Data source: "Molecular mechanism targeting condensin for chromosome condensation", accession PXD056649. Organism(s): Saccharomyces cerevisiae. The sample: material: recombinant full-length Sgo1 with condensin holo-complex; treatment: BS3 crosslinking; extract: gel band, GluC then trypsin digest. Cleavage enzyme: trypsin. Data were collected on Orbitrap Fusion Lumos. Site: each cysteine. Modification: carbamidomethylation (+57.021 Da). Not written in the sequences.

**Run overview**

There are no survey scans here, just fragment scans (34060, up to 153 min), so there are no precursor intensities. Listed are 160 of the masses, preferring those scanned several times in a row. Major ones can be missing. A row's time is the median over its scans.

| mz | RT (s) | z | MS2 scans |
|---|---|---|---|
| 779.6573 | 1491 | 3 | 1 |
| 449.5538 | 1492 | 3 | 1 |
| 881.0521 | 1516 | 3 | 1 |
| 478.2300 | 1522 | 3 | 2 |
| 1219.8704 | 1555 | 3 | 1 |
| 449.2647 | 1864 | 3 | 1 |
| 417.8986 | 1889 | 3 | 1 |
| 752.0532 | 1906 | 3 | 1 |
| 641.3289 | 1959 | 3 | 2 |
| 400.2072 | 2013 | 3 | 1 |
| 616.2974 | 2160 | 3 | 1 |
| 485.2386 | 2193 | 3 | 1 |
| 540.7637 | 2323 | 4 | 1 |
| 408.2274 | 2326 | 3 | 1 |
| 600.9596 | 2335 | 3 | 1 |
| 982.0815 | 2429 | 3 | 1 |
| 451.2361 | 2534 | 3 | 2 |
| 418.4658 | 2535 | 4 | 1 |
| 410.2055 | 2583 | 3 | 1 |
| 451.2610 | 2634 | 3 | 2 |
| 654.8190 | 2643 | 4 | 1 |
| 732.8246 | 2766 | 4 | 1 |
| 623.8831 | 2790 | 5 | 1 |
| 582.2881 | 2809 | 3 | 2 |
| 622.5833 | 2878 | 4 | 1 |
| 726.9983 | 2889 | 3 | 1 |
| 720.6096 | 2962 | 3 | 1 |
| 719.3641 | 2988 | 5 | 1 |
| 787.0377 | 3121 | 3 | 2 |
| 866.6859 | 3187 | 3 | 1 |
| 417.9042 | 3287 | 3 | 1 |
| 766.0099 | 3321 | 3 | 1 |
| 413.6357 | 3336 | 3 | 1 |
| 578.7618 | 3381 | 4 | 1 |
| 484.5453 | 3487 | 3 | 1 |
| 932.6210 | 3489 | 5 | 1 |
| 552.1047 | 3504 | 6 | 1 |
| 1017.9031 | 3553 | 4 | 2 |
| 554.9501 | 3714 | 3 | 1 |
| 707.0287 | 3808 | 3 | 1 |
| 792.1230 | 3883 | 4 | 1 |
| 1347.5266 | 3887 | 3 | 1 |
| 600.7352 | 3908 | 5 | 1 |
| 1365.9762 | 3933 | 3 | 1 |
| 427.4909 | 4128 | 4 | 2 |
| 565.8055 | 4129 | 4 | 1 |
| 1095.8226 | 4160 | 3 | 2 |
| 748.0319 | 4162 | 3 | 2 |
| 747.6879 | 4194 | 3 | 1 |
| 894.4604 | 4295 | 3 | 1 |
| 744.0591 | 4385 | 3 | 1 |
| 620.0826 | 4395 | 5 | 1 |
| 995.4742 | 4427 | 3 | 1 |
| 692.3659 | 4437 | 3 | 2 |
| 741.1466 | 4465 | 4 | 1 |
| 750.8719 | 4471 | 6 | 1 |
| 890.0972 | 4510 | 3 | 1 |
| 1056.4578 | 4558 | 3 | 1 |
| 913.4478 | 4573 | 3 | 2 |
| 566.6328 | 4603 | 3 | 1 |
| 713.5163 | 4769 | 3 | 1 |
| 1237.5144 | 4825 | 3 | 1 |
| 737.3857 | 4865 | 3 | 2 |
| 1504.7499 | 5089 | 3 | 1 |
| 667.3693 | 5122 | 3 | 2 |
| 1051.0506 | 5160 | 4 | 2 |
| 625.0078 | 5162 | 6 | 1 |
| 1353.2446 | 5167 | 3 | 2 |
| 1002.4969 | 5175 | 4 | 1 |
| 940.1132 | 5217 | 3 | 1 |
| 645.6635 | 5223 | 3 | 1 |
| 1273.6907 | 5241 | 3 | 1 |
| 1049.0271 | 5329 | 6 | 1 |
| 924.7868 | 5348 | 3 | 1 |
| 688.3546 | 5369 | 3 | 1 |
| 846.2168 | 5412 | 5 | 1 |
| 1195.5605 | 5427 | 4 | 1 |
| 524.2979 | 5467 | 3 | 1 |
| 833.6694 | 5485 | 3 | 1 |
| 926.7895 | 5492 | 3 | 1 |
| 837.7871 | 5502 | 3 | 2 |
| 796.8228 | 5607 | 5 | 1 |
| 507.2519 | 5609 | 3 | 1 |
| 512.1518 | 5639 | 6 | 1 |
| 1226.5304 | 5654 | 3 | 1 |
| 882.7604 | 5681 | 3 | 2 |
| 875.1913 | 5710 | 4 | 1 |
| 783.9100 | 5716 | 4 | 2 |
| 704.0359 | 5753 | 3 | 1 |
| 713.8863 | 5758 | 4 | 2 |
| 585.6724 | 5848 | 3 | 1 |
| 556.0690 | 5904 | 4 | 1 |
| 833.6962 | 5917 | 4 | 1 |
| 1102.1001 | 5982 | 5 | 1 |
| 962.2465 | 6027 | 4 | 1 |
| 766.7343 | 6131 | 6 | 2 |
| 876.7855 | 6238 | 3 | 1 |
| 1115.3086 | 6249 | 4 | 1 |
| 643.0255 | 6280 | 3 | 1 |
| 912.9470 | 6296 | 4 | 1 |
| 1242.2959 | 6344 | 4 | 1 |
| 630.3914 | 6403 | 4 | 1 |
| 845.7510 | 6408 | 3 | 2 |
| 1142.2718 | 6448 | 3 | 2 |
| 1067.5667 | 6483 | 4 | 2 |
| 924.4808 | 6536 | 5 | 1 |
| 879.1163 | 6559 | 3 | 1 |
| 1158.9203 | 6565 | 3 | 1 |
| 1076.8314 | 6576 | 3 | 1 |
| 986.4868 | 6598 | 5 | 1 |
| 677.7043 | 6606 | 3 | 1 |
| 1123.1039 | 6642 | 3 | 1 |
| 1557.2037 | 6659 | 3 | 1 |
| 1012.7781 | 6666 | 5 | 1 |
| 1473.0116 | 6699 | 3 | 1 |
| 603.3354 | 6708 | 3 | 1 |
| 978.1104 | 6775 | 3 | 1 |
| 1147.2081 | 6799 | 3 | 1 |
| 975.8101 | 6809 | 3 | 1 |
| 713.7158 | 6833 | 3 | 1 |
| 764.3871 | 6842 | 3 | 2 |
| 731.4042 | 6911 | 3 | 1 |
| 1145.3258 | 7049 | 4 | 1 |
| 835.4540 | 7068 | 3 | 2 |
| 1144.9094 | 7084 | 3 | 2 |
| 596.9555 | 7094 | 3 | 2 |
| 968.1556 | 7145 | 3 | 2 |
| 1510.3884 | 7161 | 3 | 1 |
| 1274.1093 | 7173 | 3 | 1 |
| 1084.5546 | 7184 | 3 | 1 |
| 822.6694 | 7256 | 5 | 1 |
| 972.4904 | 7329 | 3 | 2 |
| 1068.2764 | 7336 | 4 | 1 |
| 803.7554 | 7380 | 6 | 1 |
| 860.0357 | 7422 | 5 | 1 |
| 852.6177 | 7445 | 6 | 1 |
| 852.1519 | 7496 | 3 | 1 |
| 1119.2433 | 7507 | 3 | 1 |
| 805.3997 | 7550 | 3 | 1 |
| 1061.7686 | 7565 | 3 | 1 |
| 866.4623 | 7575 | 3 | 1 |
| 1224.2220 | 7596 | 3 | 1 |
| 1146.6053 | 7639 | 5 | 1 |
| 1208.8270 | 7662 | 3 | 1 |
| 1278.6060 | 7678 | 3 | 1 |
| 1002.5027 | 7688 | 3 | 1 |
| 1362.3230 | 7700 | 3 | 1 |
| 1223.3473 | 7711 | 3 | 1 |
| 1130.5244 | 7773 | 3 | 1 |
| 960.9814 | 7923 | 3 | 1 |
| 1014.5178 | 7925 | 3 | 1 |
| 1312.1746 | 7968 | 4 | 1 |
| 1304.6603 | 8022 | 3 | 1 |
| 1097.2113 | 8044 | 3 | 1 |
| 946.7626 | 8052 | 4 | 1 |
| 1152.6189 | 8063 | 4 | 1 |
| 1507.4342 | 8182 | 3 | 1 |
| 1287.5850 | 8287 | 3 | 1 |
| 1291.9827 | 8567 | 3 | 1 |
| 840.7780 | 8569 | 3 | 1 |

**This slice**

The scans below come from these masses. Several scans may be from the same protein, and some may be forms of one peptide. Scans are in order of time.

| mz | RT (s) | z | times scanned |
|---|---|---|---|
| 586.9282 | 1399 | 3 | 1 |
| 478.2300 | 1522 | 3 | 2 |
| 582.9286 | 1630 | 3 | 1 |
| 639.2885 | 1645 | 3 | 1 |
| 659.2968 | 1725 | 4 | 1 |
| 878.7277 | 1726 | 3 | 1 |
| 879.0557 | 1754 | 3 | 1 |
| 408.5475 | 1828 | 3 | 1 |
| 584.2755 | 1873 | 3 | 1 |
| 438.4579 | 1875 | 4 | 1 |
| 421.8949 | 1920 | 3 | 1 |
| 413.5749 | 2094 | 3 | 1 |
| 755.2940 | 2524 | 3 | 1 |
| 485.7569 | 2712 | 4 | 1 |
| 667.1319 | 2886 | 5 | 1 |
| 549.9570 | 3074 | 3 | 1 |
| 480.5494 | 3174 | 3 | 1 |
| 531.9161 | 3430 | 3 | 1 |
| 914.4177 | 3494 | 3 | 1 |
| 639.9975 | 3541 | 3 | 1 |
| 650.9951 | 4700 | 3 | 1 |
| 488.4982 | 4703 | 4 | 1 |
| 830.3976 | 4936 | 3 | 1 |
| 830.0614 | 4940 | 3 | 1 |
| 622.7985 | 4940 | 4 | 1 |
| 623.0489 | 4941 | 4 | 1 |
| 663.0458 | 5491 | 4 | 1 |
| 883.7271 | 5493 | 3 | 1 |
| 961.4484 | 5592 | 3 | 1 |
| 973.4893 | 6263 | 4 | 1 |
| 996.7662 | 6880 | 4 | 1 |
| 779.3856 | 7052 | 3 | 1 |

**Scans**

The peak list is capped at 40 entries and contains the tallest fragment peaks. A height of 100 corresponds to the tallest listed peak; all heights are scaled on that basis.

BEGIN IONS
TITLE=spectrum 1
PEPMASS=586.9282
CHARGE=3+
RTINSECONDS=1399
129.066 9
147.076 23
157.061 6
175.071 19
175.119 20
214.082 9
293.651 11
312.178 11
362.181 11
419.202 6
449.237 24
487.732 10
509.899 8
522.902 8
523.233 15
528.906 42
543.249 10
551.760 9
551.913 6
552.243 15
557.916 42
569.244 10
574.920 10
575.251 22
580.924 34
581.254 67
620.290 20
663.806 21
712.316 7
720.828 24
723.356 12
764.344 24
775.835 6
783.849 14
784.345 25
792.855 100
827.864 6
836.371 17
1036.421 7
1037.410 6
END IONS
Possible identities:
* SSGSNSHQHNHHHHR	99%
Protein: Uncharacterized protein YHR097C (YHR097C, P38809)
Interpreted peaks: 175.119 (y1+); 312.178 (y2+); 449.237 (y3+); 293.651 (y4++); 723.356 (y5+); 362.181 (y5++); 419.202 (y6++); 487.732 (y7++); 551.760 (y8++); 620.290 (y9++); 663.806 (y10++); 720.828 (y11++); 764.344 (y12++); 509.899 (y12+++); 792.855 (y13++); 528.906 (y13+++); 836.371 (y14++); 557.916 (y14+++); 175.071 (b2+); 1036.421 (b10+); 543.249 (y8-NH3++); 712.316 (y11-NH3++); 783.849 (y13-H2O++); 784.345 (y13-NH3++); 827.864 (y14-NH3++); 157.061 (b2-H2O+); 214.082 (b3-H2O+); 147.076 (a2+); 580.924 (precursor-H2O+++); 581.254 (precursor-NH3+++)

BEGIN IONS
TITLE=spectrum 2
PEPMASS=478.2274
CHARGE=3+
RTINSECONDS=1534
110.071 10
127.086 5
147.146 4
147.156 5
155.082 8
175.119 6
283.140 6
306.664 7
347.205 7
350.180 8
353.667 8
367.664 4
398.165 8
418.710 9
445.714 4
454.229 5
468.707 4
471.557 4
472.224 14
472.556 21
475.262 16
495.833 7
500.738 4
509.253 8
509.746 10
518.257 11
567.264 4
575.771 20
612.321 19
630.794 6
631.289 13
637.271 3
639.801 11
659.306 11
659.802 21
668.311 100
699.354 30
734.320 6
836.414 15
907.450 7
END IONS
Possible identities:
* PGQDQAHSHQTAR	99%
Protein: Serine/threonine-protein kinase HAL5 (HAL5, P38970)
Interpreted peaks: 175.119 (y1+); 347.205 (y3+); 475.262 (y4+); 612.321 (y5+); 306.664 (y5++); 699.354 (y6+); 350.180 (y6++); 836.414 (y7+); 418.710 (y7++); 907.450 (y8+); 454.229 (y8++); 518.257 (y9++); 575.771 (y10++); 639.801 (y11++); 668.311 (y12++); 155.082 (b2+); 283.140 (b3+); 398.165 (b4+); 734.320 (b7+); 367.664 (b7++); 445.714 (y8-NH3++); 509.253 (y9-H2O++); 509.746 (y9-NH3++); 630.794 (y11-H2O++); 631.289 (y11-NH3++); 659.306 (y12-H2O++); 659.802 (y12-NH3++); 127.086 (a2+); 472.224 (precursor-H2O+++); 472.556 (precursor-NH3+++); 110.071 (imm. H)

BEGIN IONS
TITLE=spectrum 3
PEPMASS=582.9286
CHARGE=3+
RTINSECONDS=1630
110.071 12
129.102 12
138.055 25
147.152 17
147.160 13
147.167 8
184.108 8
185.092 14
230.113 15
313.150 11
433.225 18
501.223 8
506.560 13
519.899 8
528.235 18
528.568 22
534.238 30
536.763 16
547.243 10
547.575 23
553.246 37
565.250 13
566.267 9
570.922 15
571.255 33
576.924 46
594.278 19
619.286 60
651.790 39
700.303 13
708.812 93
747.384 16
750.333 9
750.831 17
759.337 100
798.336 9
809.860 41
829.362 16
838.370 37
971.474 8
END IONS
Possible identities:
* AGTTNDDTSHKPCSQK	99%
Protein: Serine/threonine-protein kinase HAL5 (HAL5, P38970)
Interpreted peaks: 619.286 (y5+); 747.384 (y6+); 971.474 (y8+); 536.763 (y9++); 594.278 (y10++); 651.790 (y11++); 708.812 (y12++); 759.337 (y13++); 506.560 (y13+++); 809.860 (y14++); 838.370 (y15++); 230.113 (b3+); 129.102 (y1-H2O+); 700.303 (y12-NH3++); 750.333 (y13-H2O++); 829.362 (y15-H2O++); 313.150 (b4-H2O+); 576.924 (precursor-H2O+++); 110.071 (imm. H); 750.831 (y13-H2O++ isotope)

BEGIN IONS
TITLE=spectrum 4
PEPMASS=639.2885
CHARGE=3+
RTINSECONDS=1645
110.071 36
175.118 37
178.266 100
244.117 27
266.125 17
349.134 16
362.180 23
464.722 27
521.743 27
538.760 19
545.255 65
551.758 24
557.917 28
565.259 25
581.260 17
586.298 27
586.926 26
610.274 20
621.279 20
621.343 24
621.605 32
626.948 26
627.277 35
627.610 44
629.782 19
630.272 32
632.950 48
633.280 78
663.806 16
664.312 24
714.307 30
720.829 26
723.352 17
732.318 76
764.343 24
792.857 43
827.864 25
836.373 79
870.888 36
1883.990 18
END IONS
Possible identities:
* RSSGSNSHQHNHHHHR as its M+1 isotope	55%
* RSSGSN[Deamidated]SHQHNHHHHR	30%
A deamidated peptide is hard to tell from a heavier isotope of the unmodified one.
Protein: Uncharacterized protein YHR097C (YHR097C, P38809)
Interpreted peaks under the best match: 175.118 (y1+); 586.298 (y4+); 723.352 (y5+); 362.180 (y5++); 551.758 (y8++); 663.806 (y10++); 720.829 (y11++); 764.343 (y12++); 792.857 (y13++); 836.373 (y14++); 557.917 (y14+++); 586.926 (y15+++); 870.888 (b15++); 827.864 (y14-NH3++); 632.950 (precursor-H2O+++); 633.280 (precursor-NH3+++); 266.125 (HQ internal); 110.071 (imm. H); 664.312 (y10++ isotope)

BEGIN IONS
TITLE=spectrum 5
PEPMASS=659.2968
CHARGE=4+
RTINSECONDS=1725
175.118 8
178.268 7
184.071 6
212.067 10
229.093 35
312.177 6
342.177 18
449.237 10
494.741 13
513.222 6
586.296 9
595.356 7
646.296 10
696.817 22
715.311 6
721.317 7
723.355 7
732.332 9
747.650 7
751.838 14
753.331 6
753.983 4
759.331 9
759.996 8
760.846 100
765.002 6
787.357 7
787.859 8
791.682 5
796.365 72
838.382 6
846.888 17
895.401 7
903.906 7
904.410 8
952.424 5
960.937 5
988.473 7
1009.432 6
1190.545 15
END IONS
Possible identities:
* NNLNGSNNNTAGATSTDHQHHHHR	99%
Protein: Zinc-responsive transcriptional regulator ZAP1 (ZAP1, P47043)
Interpreted peaks: 175.118 (y1+); 312.177 (y2+); 449.237 (y3+); 586.296 (y4+); 723.355 (y5+); 988.473 (y7+); 494.741 (y7++); 646.296 (y10++); 696.817 (y11++); 732.332 (y12++); 760.846 (y13++); 796.365 (y14++); 846.888 (y15++); 903.906 (y16++); 960.937 (y17++); 765.002 (y21+++); 229.093 (b2+); 342.177 (b3+); 751.838 (y13-H2O++); 787.357 (y14-H2O++); 787.859 (y14-NH3++); 838.382 (y15-NH3++); 895.401 (y16-NH3++); 952.424 (y17-NH3++); 1009.432 (y18-NH3++); 212.067 (b2-NH3+); 904.410 (y16++ isotope)

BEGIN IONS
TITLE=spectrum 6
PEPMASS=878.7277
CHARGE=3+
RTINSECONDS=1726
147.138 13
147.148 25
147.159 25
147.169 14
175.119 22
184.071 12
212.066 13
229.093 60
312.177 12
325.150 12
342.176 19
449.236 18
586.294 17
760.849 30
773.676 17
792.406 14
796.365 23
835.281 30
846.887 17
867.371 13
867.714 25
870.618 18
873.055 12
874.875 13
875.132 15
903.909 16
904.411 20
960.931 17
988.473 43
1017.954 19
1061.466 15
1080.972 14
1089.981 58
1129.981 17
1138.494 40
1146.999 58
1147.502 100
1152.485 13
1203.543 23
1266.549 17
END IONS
The same neutral mass as scan 5, at another charge and at about the same time. Recurring here: scan 5's y3+, y4+, y7+, y13++, y14++, y15++, y16++ and y17++.
Possible identities:
* NNLNGSNNNTAGATSTDHQHHHHR	99%
Protein: Zinc-responsive transcriptional regulator ZAP1 (ZAP1, P47043)
Interpreted peaks: 175.119 (y1+); 312.177 (y2+); 449.236 (y3+); 586.294 (y4+); 988.473 (y7+); 760.849 (y13++); 796.365 (y14++); 846.887 (y15++); 903.909 (y16++); 960.931 (y17++); 1017.954 (y18++); 1061.466 (y19++); 1089.981 (y20++); 1146.999 (y21++); 1203.543 (y22++); 229.093 (b2+); 342.176 (b3+); 1080.972 (y20-H2O++); 1138.494 (y21-NH3++); 212.066 (b2-NH3+); 325.150 (b3-NH3+); 873.055 (precursor-NH3+++); 904.411 (y16++ isotope); 1147.502 (y21++ isotope)

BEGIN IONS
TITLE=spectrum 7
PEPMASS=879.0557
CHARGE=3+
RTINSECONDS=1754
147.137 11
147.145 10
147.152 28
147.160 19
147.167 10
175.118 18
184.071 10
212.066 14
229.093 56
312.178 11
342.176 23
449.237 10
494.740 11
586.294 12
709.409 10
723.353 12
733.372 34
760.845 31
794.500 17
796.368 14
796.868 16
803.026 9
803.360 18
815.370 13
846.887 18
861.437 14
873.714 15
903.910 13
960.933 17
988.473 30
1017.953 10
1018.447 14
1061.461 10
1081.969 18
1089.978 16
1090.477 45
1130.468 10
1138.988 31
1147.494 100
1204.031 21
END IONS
Compared with scan 6, the neutral mass is about 0.98 Da heavier. Recurring here: scan 6's y13++, y14++, y15++, y16++, y17++, y18++, y19++ and y20++. Shifted by that mass, divided by the ion's charge: scan 6's y21++ to 1147.494, y22++ to 1204.031.
Possible identities:
* NNLN[Deamidated]GSNNNTAGATSTDHQHHHHR	85%
Protein: Zinc-responsive transcriptional regulator ZAP1 (ZAP1, P47043)
Interpreted peaks: 175.118 (y1+); 312.178 (y2+); 449.237 (y3+); 586.294 (y4+); 723.353 (y5+); 988.473 (y7+); 494.740 (y7++); 760.845 (y13++); 796.368 (y14++); 846.887 (y15++); 903.910 (y16++); 960.933 (y17++); 1017.953 (y18++); 1061.461 (y19++); 1089.978 (y20++); 1147.494 (y21++); 1204.031 (y22++); 803.026 (y22+++); 229.093 (b2+); 342.176 (b3+); 1138.988 (y21-NH3++); 212.066 (b2-NH3+); 796.868 (y14++ isotope); 803.360 (y22+++ isotope); 1018.447 (y18++ isotope)

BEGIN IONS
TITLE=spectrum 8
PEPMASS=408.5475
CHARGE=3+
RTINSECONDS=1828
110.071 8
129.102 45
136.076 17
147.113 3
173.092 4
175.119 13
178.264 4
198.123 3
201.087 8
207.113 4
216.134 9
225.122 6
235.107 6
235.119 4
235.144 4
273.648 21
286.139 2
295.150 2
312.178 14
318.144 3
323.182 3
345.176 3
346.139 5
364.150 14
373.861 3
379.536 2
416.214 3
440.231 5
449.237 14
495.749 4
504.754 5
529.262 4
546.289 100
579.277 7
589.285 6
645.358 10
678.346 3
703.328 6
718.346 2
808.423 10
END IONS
Possible identities:
* SKEAYVPHHR	98%
Protein: Serine/threonine-protein kinase HAL5 (HAL5, P38970)
Interpreted peaks: 175.119 (y1+); 312.178 (y2+); 449.237 (y3+); 225.122 (y3++); 546.289 (y4+); 273.648 (y4++); 645.358 (y5+); 323.182 (y5++); 808.423 (y6+); 440.231 (y7++); 504.754 (y8++); 379.536 (y9+++); 216.134 (b2+); 345.176 (b3+); 173.092 (b3++); 416.214 (b4+); 579.277 (b5+); 678.346 (b6+); 295.150 (y2-NH3+); 529.262 (y4-NH3+); 495.749 (y8-H2O++); 198.123 (b2-H2O+); 201.087 (EA internal); 207.113 (AY-CO internal); 235.107 (AY internal); 235.119 (PH internal); 346.139 (EAY-H2O internal); 364.150 (EAY internal); 110.071 (imm. H); 136.076 (imm. Y)

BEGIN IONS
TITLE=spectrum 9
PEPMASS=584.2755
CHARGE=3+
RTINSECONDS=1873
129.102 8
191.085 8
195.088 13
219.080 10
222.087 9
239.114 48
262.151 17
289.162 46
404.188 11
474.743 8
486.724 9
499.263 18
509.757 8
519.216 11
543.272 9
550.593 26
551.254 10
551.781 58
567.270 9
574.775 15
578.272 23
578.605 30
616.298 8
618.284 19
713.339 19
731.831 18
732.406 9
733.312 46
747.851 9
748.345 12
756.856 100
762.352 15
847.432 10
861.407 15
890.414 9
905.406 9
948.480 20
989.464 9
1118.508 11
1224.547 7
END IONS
Possible identities:
* THSGHLEQKDVDDNR	99%
Protein: Uncharacterized protein YHR097C (YHR097C, P38809)
Interpreted peaks: 289.162 (y2+); 404.188 (y3+); 519.216 (y4+); 618.284 (y5+); 733.312 (y6+); 861.407 (y7+); 989.464 (y8+); 1118.508 (y9+); 616.298 (y10++); 713.339 (y12++); 756.856 (y13++); 550.593 (y14+++); 239.114 (b2+); 762.352 (b7+); 890.414 (b8+); 509.757 (b9++); 567.270 (b10++); 731.831 (b13++); 486.724 (y8-NH3++); 747.851 (y13-H2O++); 748.345 (y13-NH3++); 578.272 (precursor-H2O+++); 578.605 (precursor-NH3+++); 195.088 (GH internal)

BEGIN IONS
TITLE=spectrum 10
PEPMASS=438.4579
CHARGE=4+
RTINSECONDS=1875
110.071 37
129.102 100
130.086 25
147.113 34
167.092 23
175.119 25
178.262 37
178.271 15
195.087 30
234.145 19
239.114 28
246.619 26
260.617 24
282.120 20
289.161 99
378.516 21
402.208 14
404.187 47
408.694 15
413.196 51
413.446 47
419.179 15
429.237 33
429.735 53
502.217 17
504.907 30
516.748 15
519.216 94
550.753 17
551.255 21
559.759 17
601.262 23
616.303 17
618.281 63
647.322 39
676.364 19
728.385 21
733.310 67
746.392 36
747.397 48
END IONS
Same neutral mass as scan 9, at another charge and at about the same time. The peaks in common include that scan's b2+, y2+, y3+, y4+, y5+, y6+ and y10++.
Possible identities:
* THSGHLEQKDVDDNR	99%
Protein: Uncharacterized protein YHR097C (YHR097C, P38809)
Interpreted peaks: 175.119 (y1+); 289.161 (y2+); 404.187 (y3+); 519.216 (y4+); 618.281 (y5+); 733.310 (y6+); 559.759 (y9++); 616.303 (y10++); 504.907 (y13+++); 413.196 (y14++++); 239.114 (b2+); 260.617 (b5++); 378.516 (b10+++); 601.262 (y5-NH3+); 550.753 (y9-H2O++); 502.217 (b5-H2O+); 167.092 (GH-CO internal); 195.087 (GH internal); 282.120 (HSG internal); 419.179 (HSGH internal); 110.071 (imm. H); 413.446 (y14++++ isotope); 551.255 (y9-H2O++ isotope)

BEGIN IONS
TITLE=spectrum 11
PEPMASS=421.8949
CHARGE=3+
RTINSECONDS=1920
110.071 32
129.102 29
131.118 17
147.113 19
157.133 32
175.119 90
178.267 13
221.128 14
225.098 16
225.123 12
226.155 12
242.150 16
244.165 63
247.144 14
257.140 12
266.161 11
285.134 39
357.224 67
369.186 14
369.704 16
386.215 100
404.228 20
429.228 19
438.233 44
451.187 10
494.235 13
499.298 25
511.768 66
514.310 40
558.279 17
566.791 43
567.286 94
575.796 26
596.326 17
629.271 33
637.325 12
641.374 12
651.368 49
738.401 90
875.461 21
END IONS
Possible identities:
* IQFHSHKPNR	99%
Protein: Zinc-responsive transcriptional regulator ZAP1 (ZAP1, P47043)
Interpreted peaks: 175.119 (y1+); 386.215 (y3+); 514.310 (y4+); 651.368 (y5+); 738.401 (y6+); 369.704 (y6++); 875.461 (y7+); 438.233 (y7++); 511.768 (y8++); 575.796 (y9++); 242.150 (b2+); 369.186 (y3-NH3+); 429.228 (y7-H2O++); 566.791 (y9-H2O++); 567.286 (y9-NH3++); 225.123 (b2-NH3+); 225.098 (HS internal); 226.155 (KP internal); 257.140 (FH-CO internal); 266.161 (HK internal); 285.134 (FH internal); 110.071 (imm. H)

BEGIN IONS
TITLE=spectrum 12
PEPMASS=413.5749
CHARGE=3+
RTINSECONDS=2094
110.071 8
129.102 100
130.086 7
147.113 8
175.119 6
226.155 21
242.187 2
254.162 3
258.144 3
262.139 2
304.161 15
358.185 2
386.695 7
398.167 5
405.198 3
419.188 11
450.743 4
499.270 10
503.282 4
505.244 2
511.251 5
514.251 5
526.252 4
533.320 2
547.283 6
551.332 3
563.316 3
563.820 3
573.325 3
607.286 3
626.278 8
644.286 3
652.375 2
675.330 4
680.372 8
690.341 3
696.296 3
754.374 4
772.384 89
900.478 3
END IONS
Possible identities:
* LKPKPGDQIDK	99%
Protein: Serine/threonine-protein kinase HAL5 (HAL5, P38970)
Interpreted peaks: 147.113 (y1+); 262.139 (y2+); 503.282 (y4+); 675.330 (y6+); 772.384 (y7+); 386.695 (y7++); 900.478 (y8+); 450.743 (y8++); 499.270 (y9++); 563.316 (y10++); 242.187 (b2+); 129.102 (y1-H2O+); 130.086 (y1-NH3+); 754.374 (y7-H2O+); 398.167 (PGDQ internal); 511.251 (PGDQI internal); 626.278 (PGDQID internal); 563.820 (y10++ isotope)

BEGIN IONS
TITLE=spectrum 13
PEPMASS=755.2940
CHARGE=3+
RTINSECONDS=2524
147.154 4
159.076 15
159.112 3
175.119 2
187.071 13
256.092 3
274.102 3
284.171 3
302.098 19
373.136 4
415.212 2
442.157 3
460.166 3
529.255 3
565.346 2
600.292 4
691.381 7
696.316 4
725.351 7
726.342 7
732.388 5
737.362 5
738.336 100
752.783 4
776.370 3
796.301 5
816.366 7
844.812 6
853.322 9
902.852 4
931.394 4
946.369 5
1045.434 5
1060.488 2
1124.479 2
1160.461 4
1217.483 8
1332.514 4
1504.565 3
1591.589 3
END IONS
Possible identities:
* DADASVNSGDDGDNDSEANMHK	99%
Protein: Serine/threonine-protein kinase HAL5 (HAL5, P38970)
Interpreted peaks: 284.171 (y2+); 415.212 (y3+); 529.255 (y4+); 600.292 (y5+); 816.366 (y7+); 931.394 (y8+); 1045.434 (y9+); 1160.461 (y10+); 1217.483 (y11+); 1332.514 (y12+); 1504.565 (y14+); 752.783 (y14++); 1591.589 (y15+); 796.301 (y15++); 853.322 (y16++); 902.852 (y17++); 946.369 (y18++); 187.071 (b2+); 302.098 (b3+); 373.136 (b4+); 460.166 (b5+); 844.812 (y16-NH3++); 442.157 (b5-H2O+); 159.076 (a2+); 274.102 (a3+)

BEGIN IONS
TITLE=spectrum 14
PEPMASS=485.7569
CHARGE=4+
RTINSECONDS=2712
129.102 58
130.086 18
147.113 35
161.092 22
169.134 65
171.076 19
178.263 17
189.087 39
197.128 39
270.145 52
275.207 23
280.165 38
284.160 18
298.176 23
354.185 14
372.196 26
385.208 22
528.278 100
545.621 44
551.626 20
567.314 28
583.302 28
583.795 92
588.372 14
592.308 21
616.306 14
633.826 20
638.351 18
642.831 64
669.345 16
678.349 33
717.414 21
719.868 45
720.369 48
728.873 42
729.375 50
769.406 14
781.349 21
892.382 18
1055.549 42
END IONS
Possible identities:
* TSVPVTATQGSGHEDVVKK	99%
Protein: Uncharacterized protein YHR097C (YHR097C, P38809)
Interpreted peaks: 147.113 (y1+); 275.207 (y2+); 588.372 (y5+); 717.414 (y6+); 1055.549 (y10+); 528.278 (y10++); 592.308 (y11++); 642.831 (y12++); 678.349 (y13++); 728.873 (y14++); 551.626 (y16+++); 189.087 (b2+); 385.208 (b4+); 129.102 (y1-H2O+); 130.086 (y1-NH3+); 583.302 (y11-H2O++); 583.795 (y11-NH3++); 633.826 (y12-H2O++); 669.345 (y13-H2O++); 719.868 (y14-H2O++); 769.406 (y15-H2O++); 171.076 (b2-H2O+); 270.145 (b3-H2O+); 567.314 (b6-H2O+); 638.351 (b7-H2O+); 161.092 (a2+); 169.134 (VP-CO internal); 197.128 (VP internal); 280.165 (PVT-H2O internal); 284.160 (SVP internal); 298.176 (PVT internal); 720.369 (y14-H2O++ isotope); 729.375 (y14++ isotope)

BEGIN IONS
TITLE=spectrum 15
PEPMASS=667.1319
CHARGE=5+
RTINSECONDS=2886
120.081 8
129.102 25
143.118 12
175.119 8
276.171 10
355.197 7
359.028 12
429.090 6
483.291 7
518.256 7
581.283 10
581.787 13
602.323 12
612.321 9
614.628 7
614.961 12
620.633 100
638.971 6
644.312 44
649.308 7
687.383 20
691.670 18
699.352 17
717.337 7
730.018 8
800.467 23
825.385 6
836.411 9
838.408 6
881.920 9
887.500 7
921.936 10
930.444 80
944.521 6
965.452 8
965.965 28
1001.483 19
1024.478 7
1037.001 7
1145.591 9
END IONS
Compared with scan 2, this peptide measures about 1898.96 Da heavier. Shared peaks include scan 2's y1+, y5+, y6+, y7+ and y9++.
Possible identities:
* GLFKPSGISGSNNAAAPSSRPGQDQAHSHQTAR	99%
Protein: Serine/threonine-protein kinase HAL5 (HAL5, P38970)
Interpreted peaks: 175.119 (y1+); 612.321 (y5+); 699.352 (y6+); 836.411 (y7+); 518.256 (y9++); 838.408 (y15++); 881.920 (y16++); 930.444 (y17++); 620.633 (y17+++); 965.965 (y18++); 644.312 (y18+++); 1001.483 (y19++); 1037.001 (y20++); 691.670 (y20+++); 687.383 (b7+); 800.467 (b8+); 887.500 (b9+); 944.521 (b10+); 1145.591 (b12+); 921.936 (y17-NH3++); 143.118 (a2+); 276.171 (FK internal); 355.197 (PSGI internal); 120.081 (imm. F)

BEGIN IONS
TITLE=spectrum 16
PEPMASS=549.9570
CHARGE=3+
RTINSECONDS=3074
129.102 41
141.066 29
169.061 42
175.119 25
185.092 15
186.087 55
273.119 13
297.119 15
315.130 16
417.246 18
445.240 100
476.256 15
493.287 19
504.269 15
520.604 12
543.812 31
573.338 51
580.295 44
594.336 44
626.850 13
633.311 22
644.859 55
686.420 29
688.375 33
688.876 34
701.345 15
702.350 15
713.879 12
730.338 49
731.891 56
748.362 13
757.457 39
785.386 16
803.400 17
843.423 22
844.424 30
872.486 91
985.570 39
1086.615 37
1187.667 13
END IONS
Possible identities:
* ANSSTTTLDAIKPNSK	99%
Protein: Uncharacterized protein YHR097C (YHR097C, P38809)
Interpreted peaks: 445.240 (y4+); 573.338 (y5+); 686.420 (y6+); 757.457 (y7+); 872.486 (y8+); 985.570 (y9+); 493.287 (y9++); 1086.615 (y10+); 543.812 (y10++); 1187.667 (y11+); 594.336 (y11++); 644.859 (y12++); 688.375 (y13++); 731.891 (y14++); 186.087 (b2+); 273.119 (b3+); 129.102 (y1-H2O+); 169.061 (b2-NH3+); 688.876 (y13++ isotope)

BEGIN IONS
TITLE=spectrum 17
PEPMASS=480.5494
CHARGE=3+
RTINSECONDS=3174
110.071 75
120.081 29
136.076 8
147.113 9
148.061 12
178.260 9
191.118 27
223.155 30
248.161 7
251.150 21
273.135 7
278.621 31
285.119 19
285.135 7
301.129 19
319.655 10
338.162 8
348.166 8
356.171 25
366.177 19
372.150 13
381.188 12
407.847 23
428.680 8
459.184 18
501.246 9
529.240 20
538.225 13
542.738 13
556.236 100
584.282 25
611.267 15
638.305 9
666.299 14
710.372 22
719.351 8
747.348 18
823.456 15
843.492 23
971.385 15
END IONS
Possible identities: no reliable match

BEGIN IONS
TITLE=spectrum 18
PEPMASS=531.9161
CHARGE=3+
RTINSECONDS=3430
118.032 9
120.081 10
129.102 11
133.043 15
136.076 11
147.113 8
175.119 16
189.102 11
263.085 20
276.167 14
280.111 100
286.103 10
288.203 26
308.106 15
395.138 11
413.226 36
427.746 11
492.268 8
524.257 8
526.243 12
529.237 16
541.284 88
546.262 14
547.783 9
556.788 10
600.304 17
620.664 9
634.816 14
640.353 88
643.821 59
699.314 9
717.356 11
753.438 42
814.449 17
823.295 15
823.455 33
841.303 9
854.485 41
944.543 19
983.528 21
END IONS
Possible identities:
* CFSSEETLVQHTR	99%
Protein: Zinc-responsive transcriptional regulator ZAP1 (ZAP1, P47043)
Interpreted peaks: 175.119 (y1+); 276.167 (y2+); 413.226 (y3+); 541.284 (y4+); 640.353 (y5+); 753.438 (y6+); 854.485 (y7+); 427.746 (y7++); 983.528 (y8+); 492.268 (y8++); 556.788 (y9++); 600.304 (y10++); 643.821 (y11++); 717.356 (y12++); 308.106 (b2+); 395.138 (b3+); 841.303 (b7+); 524.257 (y4-NH3+); 547.783 (y9-H2O++); 634.816 (y11-H2O++); 823.295 (b7-H2O+); 133.043 (a1+); 280.111 (a2+); 526.243 (precursor-NH3+++); 120.081 (imm. F)

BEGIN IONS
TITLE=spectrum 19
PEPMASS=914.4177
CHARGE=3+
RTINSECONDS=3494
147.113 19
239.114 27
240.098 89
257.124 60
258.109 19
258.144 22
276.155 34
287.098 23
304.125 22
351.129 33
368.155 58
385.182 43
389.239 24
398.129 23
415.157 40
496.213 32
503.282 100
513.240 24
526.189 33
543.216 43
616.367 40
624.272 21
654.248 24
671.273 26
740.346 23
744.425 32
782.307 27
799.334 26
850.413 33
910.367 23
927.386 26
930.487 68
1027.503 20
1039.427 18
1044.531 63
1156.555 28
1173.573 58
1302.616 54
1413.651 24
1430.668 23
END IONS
Possible identities:
* DGNQQQQQQQQQEENGEQINLEK	99%
Protein: Serine/threonine-protein kinase HAL5 (HAL5, P38970)
Interpreted peaks: 147.113 (y1+); 276.155 (y2+); 389.239 (y3+); 503.282 (y4+); 616.367 (y5+); 744.425 (y6+); 930.487 (y8+); 1044.531 (y9+); 1173.573 (y10+); 1302.616 (y11+); 1430.668 (y12+); 287.098 (b3+); 415.157 (b4+); 543.216 (b5+); 671.273 (b6+); 799.334 (b7+); 927.386 (b8+); 258.144 (y2-H2O+); 1027.503 (y9-NH3+); 1156.555 (y10-NH3+); 1413.651 (y12-NH3+); 398.129 (b4-NH3+); 526.189 (b5-NH3+); 654.248 (b6-NH3+); 782.307 (b7-NH3+); 910.367 (b8-NH3+); 240.098 (QE-H2O internal); 257.124 (QQ internal); 258.109 (QE internal); 385.182 (QQQ internal); 513.240 (QQQQ internal)

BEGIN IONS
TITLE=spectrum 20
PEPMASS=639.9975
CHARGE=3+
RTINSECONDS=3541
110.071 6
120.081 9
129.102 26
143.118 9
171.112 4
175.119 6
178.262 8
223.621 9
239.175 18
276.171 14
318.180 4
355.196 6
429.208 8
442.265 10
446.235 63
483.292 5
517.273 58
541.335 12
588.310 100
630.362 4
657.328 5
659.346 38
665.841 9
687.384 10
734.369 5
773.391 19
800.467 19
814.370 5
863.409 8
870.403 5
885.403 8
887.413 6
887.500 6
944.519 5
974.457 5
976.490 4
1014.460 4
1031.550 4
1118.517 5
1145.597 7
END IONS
Compared with scan 15, the neutral mass is about 1413.65 Da lighter. Shared peaks include scan 15's b7+, b8+, b9+, b10+, b12+ and y1+. Moved by the same mass, divided by the ion's charge: scan 15's y17++ to 223.621 (y4++ here).
Possible identities:
* GLFKPSGISGSNNAAAPSSR	99%
Protein: Serine/threonine-protein kinase HAL5 (HAL5, P38970)
Interpreted peaks: 175.119 (y1+); 446.235 (y4+); 223.621 (y4++); 517.273 (y5+); 588.310 (y6+); 659.346 (y7+); 773.391 (y8+); 974.457 (y10+); 1118.517 (y12+); 171.112 (b2+); 318.180 (b3+); 630.362 (b6+); 687.384 (b7+); 800.467 (b8+); 887.500 (b9+); 944.519 (b10+); 1031.550 (b11+); 1145.597 (b12+); 665.841 (b14++); 429.208 (y4-NH3+); 870.403 (y9-NH3+); 1014.460 (y11-NH3+); 657.328 (b14-NH3++); 143.118 (a2+); 276.171 (FK internal); 355.196 (PSGI internal); 120.081 (imm. F)

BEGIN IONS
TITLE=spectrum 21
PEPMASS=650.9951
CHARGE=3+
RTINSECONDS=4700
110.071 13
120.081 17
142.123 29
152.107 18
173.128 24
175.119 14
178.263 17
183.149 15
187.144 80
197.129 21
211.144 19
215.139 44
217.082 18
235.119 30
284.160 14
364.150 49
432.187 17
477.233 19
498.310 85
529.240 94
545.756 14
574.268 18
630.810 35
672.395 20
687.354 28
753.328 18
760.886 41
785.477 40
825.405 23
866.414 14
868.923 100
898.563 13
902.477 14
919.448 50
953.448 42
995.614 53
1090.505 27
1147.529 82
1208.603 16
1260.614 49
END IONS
Possible identities:
* LTSEFIIGHSLSHPHFE	99%
Protein: Serine/threonine-protein kinase HAL5 (HAL5, P38970)
Interpreted peaks: 432.187 (y3+); 529.240 (y4+); 753.328 (y6+); 866.414 (y7+); 953.448 (y8+); 1090.505 (y9+); 545.756 (y9++); 1147.529 (y10+); 574.268 (y10++); 1260.614 (y11+); 630.810 (y11++); 687.354 (y12++); 760.886 (y13++); 825.405 (y14++); 868.923 (y15++); 919.448 (y16++); 215.139 (b2+); 197.129 (b2-H2O+); 284.160 (b3-H2O+); 187.144 (a2+); 217.082 (SE internal); 235.119 (HP internal); 364.150 (SEF internal); 477.233 (SEFI internal); 110.071 (imm. H); 120.081 (imm. F)

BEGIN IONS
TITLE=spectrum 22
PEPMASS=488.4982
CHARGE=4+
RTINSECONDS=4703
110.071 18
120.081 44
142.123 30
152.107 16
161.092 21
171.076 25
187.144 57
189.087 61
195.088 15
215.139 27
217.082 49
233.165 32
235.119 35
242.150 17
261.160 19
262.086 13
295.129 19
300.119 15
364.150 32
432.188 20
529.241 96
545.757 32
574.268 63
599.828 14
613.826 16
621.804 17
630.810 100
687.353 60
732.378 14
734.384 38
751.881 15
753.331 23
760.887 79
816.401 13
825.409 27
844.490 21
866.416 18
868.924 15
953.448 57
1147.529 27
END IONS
Same neutral mass as scan 21, in a different charge state and at about the same time. The peaks in common include that scan's y9++, y10+, y10++, y11++, y12++, y13++, y14++ and y15++.
Possible identities:
* LTSEFIIGHSLSHPHFE	99%
Protein: Serine/threonine-protein kinase HAL5 (HAL5, P38970)
Interpreted peaks: 295.129 (y2+); 432.188 (y3+); 529.241 (y4+); 753.331 (y6+); 866.416 (y7+); 953.448 (y8+); 545.757 (y9++); 1147.529 (y10+); 574.268 (y10++); 630.810 (y11++); 687.353 (y12++); 760.887 (y13++); 825.409 (y14++); 868.924 (y15++); 215.139 (b2+); 599.828 (b11++); 621.804 (y11-H2O++); 751.881 (y13-H2O++); 816.401 (y14-H2O++); 187.144 (a2+); 161.092 (TS-CO internal); 171.076 (TS-H2O internal); 189.087 (TS internal); 195.088 (GH internal); 217.082 (SE internal); 233.165 (FI-CO internal); 235.119 (HP internal); 261.160 (FI internal); 364.150 (SEF internal); 110.071 (imm. H); 120.081 (imm. F)

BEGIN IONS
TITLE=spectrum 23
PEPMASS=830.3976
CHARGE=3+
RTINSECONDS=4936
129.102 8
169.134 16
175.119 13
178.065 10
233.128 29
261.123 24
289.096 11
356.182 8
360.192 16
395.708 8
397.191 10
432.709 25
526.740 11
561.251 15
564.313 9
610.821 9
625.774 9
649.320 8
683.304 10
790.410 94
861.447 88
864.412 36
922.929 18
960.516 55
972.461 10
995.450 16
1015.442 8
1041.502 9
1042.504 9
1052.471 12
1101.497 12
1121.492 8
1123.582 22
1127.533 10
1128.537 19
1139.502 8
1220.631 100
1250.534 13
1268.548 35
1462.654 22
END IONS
Possible identities:
* HVHFQSGAMGSEPYVAPEEFIR as its M+1 isotope	99%
Protein: Serine/threonine-protein kinase HAL5 (HAL5, P38970)
Interpreted peaks: 175.119 (y1+); 564.313 (y4+); 790.410 (y6+); 395.708 (y6++); 861.447 (y7+); 960.516 (y8+); 1123.582 (y9+); 1220.631 (y10+); 610.821 (y10++); 649.320 (b5+); 397.191 (b7++); 864.412 (b8+); 432.709 (b8++); 995.450 (b9+); 1052.471 (b10+); 526.740 (b10++); 1139.502 (b11+); 1268.548 (b12+); 683.304 (b13++); 356.182 (b3-H2O+); 1121.492 (b11-H2O+); 561.251 (b11-H2O++); 1250.534 (b12-H2O+); 625.774 (b12-H2O++); 233.128 (PY-CO internal); 261.123 (PY internal); 360.192 (PYV internal)

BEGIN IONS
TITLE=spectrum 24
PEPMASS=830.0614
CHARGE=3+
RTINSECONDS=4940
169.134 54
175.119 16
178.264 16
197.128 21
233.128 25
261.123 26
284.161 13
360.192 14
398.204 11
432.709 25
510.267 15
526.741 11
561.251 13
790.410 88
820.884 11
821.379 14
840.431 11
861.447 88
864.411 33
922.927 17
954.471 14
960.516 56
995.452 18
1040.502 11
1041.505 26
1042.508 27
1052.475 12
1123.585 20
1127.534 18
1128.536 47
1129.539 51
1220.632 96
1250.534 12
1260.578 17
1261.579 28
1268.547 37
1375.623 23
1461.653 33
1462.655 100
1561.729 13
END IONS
Possible identities:
* HVHFQSGAMGSEPYVAPEEFIR	90%
Protein: Serine/threonine-protein kinase HAL5 (HAL5, P38970)
Interpreted peaks: 175.119 (y1+); 790.410 (y6+); 861.447 (y7+); 960.516 (y8+); 1123.585 (y9+); 1220.632 (y10+); 864.411 (b8+); 432.709 (b8++); 995.452 (b9+); 1052.475 (b10+); 526.741 (b10++); 1268.547 (b12+); 561.251 (b11-H2O++); 1250.534 (b12-H2O+); 233.128 (PY-CO internal); 261.123 (PY internal); 360.192 (PYV internal)

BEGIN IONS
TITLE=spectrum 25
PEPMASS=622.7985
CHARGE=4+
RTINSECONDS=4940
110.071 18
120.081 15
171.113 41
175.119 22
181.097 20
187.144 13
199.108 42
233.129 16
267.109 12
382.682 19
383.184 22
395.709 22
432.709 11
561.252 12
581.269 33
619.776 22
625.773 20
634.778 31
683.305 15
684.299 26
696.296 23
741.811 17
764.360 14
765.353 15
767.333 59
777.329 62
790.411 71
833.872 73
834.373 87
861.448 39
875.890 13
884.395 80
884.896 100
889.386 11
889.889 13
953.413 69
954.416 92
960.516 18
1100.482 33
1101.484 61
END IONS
The same neutral mass as scan 24, in a different charge state and at about the same time. Shared peaks include that scan's b8++, y1+, y6+, y7+ and y8+.
Possible identities:
* HVHFQSGAMGSEPYVAPEEFIR	90%
Protein: Serine/threonine-protein kinase HAL5 (HAL5, P38970)
Interpreted peaks: 175.119 (y1+); 790.411 (y6+); 395.709 (y6++); 861.448 (y7+); 960.516 (y8+); 432.709 (b8++); 634.778 (b12++); 683.305 (b13++); 561.252 (b11-H2O++); 625.773 (b12-H2O++); 954.416 (b18-NH3++); 110.071 (imm. H); 120.081 (imm. F)

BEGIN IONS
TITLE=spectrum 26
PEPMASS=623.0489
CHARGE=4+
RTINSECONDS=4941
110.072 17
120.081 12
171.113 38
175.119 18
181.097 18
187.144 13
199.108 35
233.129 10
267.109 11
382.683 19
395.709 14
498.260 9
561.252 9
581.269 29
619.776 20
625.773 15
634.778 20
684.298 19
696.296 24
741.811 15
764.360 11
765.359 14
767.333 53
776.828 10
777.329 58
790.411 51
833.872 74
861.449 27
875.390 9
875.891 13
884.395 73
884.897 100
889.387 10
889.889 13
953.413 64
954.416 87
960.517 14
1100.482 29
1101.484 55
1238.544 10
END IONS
Possible identities:
* HVHFQSGAMGSEPYVAPEEFIR as its M+1 isotope	60%
Protein: Serine/threonine-protein kinase HAL5 (HAL5, P38970), if the peptide is right
Interpreted peaks: 175.119 (y1+); 790.411 (y6+); 395.709 (y6++); 861.449 (y7+); 960.517 (y8+); 634.778 (b12++); 561.252 (b11-H2O++); 625.773 (b12-H2O++); 954.416 (b18-NH3++); 110.072 (imm. H); 120.081 (imm. F)

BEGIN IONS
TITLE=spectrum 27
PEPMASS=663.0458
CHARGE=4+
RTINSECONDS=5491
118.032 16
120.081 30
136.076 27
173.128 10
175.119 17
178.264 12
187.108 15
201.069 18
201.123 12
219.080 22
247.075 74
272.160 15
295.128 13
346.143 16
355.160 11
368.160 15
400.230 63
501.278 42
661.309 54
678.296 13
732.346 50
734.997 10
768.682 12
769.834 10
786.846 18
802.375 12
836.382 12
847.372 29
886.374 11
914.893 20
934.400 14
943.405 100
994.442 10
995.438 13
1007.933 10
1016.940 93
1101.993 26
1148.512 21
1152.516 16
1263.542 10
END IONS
Possible identities:
* MDVTGLFGGSFHHDGPFDACTPQR	99%
Protein: Uncharacterized protein YHR097C (YHR097C, P38809)
Interpreted peaks: 175.119 (y1+); 400.230 (y3+); 501.278 (y4+); 661.309 (y5+); 732.346 (y6+); 847.372 (y7+); 994.442 (y8+); 1148.512 (y10+); 1263.542 (y11+); 914.893 (y16++); 943.405 (y17++); 1016.940 (y18++); 678.296 (y18+++); 1101.993 (y20++); 734.997 (y20+++); 1152.516 (y21++); 768.682 (y21+++); 247.075 (b2+); 346.143 (b3+); 934.400 (y17-H2O++); 1007.933 (y18-H2O++); 219.080 (a2+); 173.128 (VT-CO internal); 201.123 (VT internal); 272.160 (TGL internal); 120.081 (imm. F)

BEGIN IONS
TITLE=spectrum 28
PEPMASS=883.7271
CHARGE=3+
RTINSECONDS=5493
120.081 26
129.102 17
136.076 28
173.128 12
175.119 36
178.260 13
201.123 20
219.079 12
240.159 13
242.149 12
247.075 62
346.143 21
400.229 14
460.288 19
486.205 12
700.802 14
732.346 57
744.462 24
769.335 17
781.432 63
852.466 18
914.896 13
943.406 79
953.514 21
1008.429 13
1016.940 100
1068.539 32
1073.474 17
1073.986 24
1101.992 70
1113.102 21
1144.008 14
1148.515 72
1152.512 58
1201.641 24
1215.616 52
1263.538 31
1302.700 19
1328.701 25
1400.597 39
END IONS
Same neutral mass as scan 27, at another charge and at about the same time. The peaks in common include scan 27's y6+, y10+, y11+, y16++, y17++, y18++, y20++ and y21++.
Possible identities:
* MDVTGLFGGSFHHDGPFDACTPQR	99%
Protein: Uncharacterized protein YHR097C (YHR097C, P38809)
Interpreted peaks: 175.119 (y1+); 400.229 (y3+); 732.346 (y6+); 1148.515 (y10+); 1263.538 (y11+); 1400.597 (y12+); 700.802 (y12++); 769.335 (y13++); 914.896 (y16++); 943.406 (y17++); 1016.940 (y18++); 1073.474 (y19++); 1101.992 (y20++); 1152.512 (y21++); 247.075 (b2+); 346.143 (b3+); 1008.429 (y18-NH3++); 1144.008 (y21-NH3++); 486.205 (b5-H2O+); 219.079 (a2+); 173.128 (VT-CO internal); 201.123 (VT internal); 120.081 (imm. F)

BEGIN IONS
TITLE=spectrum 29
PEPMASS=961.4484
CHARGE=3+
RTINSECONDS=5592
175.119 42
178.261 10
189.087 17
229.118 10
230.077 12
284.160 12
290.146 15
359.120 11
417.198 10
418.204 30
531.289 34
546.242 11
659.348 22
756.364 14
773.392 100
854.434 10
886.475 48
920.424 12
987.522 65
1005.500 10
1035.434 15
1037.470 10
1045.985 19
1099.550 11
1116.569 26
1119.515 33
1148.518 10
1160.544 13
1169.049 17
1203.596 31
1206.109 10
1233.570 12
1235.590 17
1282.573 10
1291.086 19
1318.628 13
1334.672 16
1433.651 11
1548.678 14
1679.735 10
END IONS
Possible identities:
* STLDEVFGRETVDDDSETLNQLQDR	99%
Protein: Uncharacterized protein YHR097C (YHR097C, P38809)
Interpreted peaks: 175.119 (y1+); 290.146 (y2+); 418.204 (y3+); 531.289 (y4+); 659.348 (y5+); 773.392 (y6+); 886.475 (y7+); 987.522 (y8+); 1116.569 (y9+); 1203.596 (y10+); 1318.628 (y11+); 1433.651 (y12+); 1548.678 (y13+); 1045.985 (y18++); 1119.515 (y19++); 1169.049 (y20++); 1233.570 (y21++); 1291.086 (y22++); 189.087 (b2+); 417.198 (b4+); 546.242 (b5+); 1005.500 (b9+); 1235.590 (b11+); 1679.735 (b15+); 756.364 (y6-NH3+); 1037.470 (y18-NH3++); 1160.544 (y20-NH3++); 1282.573 (y22-NH3++); 284.160 (b3-H2O+); 229.118 (LD internal)

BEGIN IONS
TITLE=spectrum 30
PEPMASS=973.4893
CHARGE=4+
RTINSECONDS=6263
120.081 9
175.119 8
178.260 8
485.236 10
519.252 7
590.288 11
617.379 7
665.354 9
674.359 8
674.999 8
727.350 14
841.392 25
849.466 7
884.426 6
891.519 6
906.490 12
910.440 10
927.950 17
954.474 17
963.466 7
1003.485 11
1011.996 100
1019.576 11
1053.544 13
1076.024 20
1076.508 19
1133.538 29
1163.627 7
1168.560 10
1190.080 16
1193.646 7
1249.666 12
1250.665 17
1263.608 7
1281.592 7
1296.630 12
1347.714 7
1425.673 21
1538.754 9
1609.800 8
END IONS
Possible identities:
* LVHGPITMGLGSTTFLDGAPASSAAIEQDVINHAQESR	99%
Protein: Uncharacterized protein YHR097C (YHR097C, P38809)
Interpreted peaks: 175.119 (y1+); 519.252 (y4+); 590.288 (y5+); 727.350 (y6+); 841.392 (y7+); 954.474 (y8+); 1053.544 (y9+); 1168.560 (y10+); 1296.630 (y11+); 1425.673 (y12+); 1538.754 (y13+); 1609.800 (y14+); 884.426 (y16++); 927.950 (y17++); 963.466 (y18++); 1011.996 (y19++); 674.999 (y19+++); 1076.024 (y21++); 1133.538 (y22++); 1190.080 (y23++); 1263.608 (y24++); 617.379 (b6+); 849.466 (b8+); 906.490 (b9+); 1019.576 (b10+); 1163.627 (b12+); 1003.485 (y19-NH3++); 1347.714 (b14-H2O+); 674.359 (b14-H2O++); 485.236 (PASSAA internal); 120.081 (imm. F)

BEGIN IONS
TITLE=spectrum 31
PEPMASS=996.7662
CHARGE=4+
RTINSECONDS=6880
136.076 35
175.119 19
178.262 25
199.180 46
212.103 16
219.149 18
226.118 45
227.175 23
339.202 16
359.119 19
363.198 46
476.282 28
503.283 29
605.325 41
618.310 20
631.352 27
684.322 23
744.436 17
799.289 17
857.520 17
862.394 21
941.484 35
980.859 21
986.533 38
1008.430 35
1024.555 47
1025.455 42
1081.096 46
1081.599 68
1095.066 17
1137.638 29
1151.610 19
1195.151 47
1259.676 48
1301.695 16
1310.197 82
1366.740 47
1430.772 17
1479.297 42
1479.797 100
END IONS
Possible identities: unassigned

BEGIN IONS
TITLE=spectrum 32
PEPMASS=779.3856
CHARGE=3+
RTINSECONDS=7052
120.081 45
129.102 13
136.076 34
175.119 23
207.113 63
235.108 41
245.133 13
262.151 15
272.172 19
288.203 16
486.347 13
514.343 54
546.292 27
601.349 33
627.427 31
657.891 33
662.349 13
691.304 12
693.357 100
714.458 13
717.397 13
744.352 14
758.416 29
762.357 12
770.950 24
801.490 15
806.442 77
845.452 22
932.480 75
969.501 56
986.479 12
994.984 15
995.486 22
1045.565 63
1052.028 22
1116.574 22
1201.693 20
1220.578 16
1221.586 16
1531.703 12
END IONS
Possible identities:
* SFLSEIKDDGQFYLFEELR	99%
Protein: Serine/threonine-protein kinase HAL5 (HAL5, P38970)
Interpreted peaks: 175.119 (y1+); 288.203 (y2+); 546.292 (y4+); 693.357 (y5+); 806.442 (y6+); 969.501 (y7+); 1116.574 (y8+); 1531.703 (y12+); 994.984 (y16++); 235.108 (b2+); 1220.578 (b11+); 986.479 (y16-NH3++); 207.113 (a2+); 120.081 (imm. F); 136.076 (imm. Y); 995.486 (y16++ isotope); 1221.586 (b11+ isotope)

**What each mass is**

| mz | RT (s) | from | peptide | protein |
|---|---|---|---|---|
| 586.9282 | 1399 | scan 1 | SSGSNSHQHNHHHHR | YHR097C |
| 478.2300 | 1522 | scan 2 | PGQDQAHSHQTAR | HAL5 |
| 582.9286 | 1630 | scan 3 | AGTTNDDTSHKPCSQK | HAL5 |
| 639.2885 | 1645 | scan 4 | RSSGSNSHQHNHHHHR as its M+1 isotope (uncertain) | YHR097C |
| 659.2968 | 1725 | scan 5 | NNLNGSNNNTAGATSTDHQHHHHR | ZAP1 |
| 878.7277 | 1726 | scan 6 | NNLNGSNNNTAGATSTDHQHHHHR | ZAP1 |
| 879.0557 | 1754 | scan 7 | NNLN[Deamidated]GSNNNTAGATSTDHQHHHHR | ZAP1 |
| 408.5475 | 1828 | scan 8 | SKEAYVPHHR | HAL5 |
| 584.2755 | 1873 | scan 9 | THSGHLEQKDVDDNR | YHR097C |
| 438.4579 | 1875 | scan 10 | THSGHLEQKDVDDNR | YHR097C |
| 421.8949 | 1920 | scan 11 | IQFHSHKPNR | ZAP1 |
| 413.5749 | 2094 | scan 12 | LKPKPGDQIDK | HAL5 |
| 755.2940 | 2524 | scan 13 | DADASVNSGDDGDNDSEANMHK | HAL5 |
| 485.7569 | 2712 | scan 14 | TSVPVTATQGSGHEDVVKK | YHR097C |
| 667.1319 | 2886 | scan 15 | GLFKPSGISGSNNAAAPSSRPGQDQAHSHQTAR | HAL5 |
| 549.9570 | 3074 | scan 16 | ANSSTTTLDAIKPNSK | YHR097C |
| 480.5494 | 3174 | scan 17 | unknown | - |
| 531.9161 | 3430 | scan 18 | CFSSEETLVQHTR | ZAP1 |
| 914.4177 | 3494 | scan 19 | DGNQQQQQQQQQEENGEQINLEK | HAL5 |
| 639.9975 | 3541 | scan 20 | GLFKPSGISGSNNAAAPSSR | HAL5 |
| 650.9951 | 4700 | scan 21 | LTSEFIIGHSLSHPHFE | HAL5 |
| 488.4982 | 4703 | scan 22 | LTSEFIIGHSLSHPHFE | HAL5 |
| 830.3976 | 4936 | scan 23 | HVHFQSGAMGSEPYVAPEEFIR as its M+1 isotope | HAL5 |
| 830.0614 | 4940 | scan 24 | HVHFQSGAMGSEPYVAPEEFIR | HAL5 |
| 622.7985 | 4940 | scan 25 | HVHFQSGAMGSEPYVAPEEFIR | HAL5 |
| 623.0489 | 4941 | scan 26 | HVHFQSGAMGSEPYVAPEEFIR as its M+1 isotope (uncertain) | HAL5, if the peptide is right |
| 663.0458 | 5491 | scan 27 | MDVTGLFGGSFHHDGPFDACTPQR | YHR097C |
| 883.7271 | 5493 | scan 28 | MDVTGLFGGSFHHDGPFDACTPQR | YHR097C |
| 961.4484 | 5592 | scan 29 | STLDEVFGRETVDDDSETLNQLQDR | YHR097C |
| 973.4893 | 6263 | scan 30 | LVHGPITMGLGSTTFLDGAPASSAAIEQDVINHAQESR | YHR097C |
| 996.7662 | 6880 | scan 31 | unknown | - |
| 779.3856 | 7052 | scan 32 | SFLSEIKDDGQFYLFEELR | HAL5 |

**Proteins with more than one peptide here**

- Scans 1, 4, 9, 10, 14, 16, 27, 28, 29 and 30: 8 peptides of Uncharacterized protein YHR097C (YHR097C, P38809). These scans cover residues 89-104, 136-159, 188-212, 219-234, 247-284 and 313-346 of its 366 residues.
- Scans 2, 3, 8, 12, 13, 15, 19, 20, 21, 22, 23, 24, 25 and 32: 11 peptides of Serine/threonine-protein kinase HAL5 (HAL5, P38970). These scans cover residues 24-56, 146-155, 329-350, 366-388, 486-501, 548-558, 563-579, 720-741 and 782-800 of its 855 residues. Scan 26 may belong here too.
- Scans 5, 6, 7, 11 and 18: 3 peptides of Zinc-responsive transcriptional regulator ZAP1 (ZAP1, P47043). These scans cover residues 442-475 and 776-788 of its 880 residues.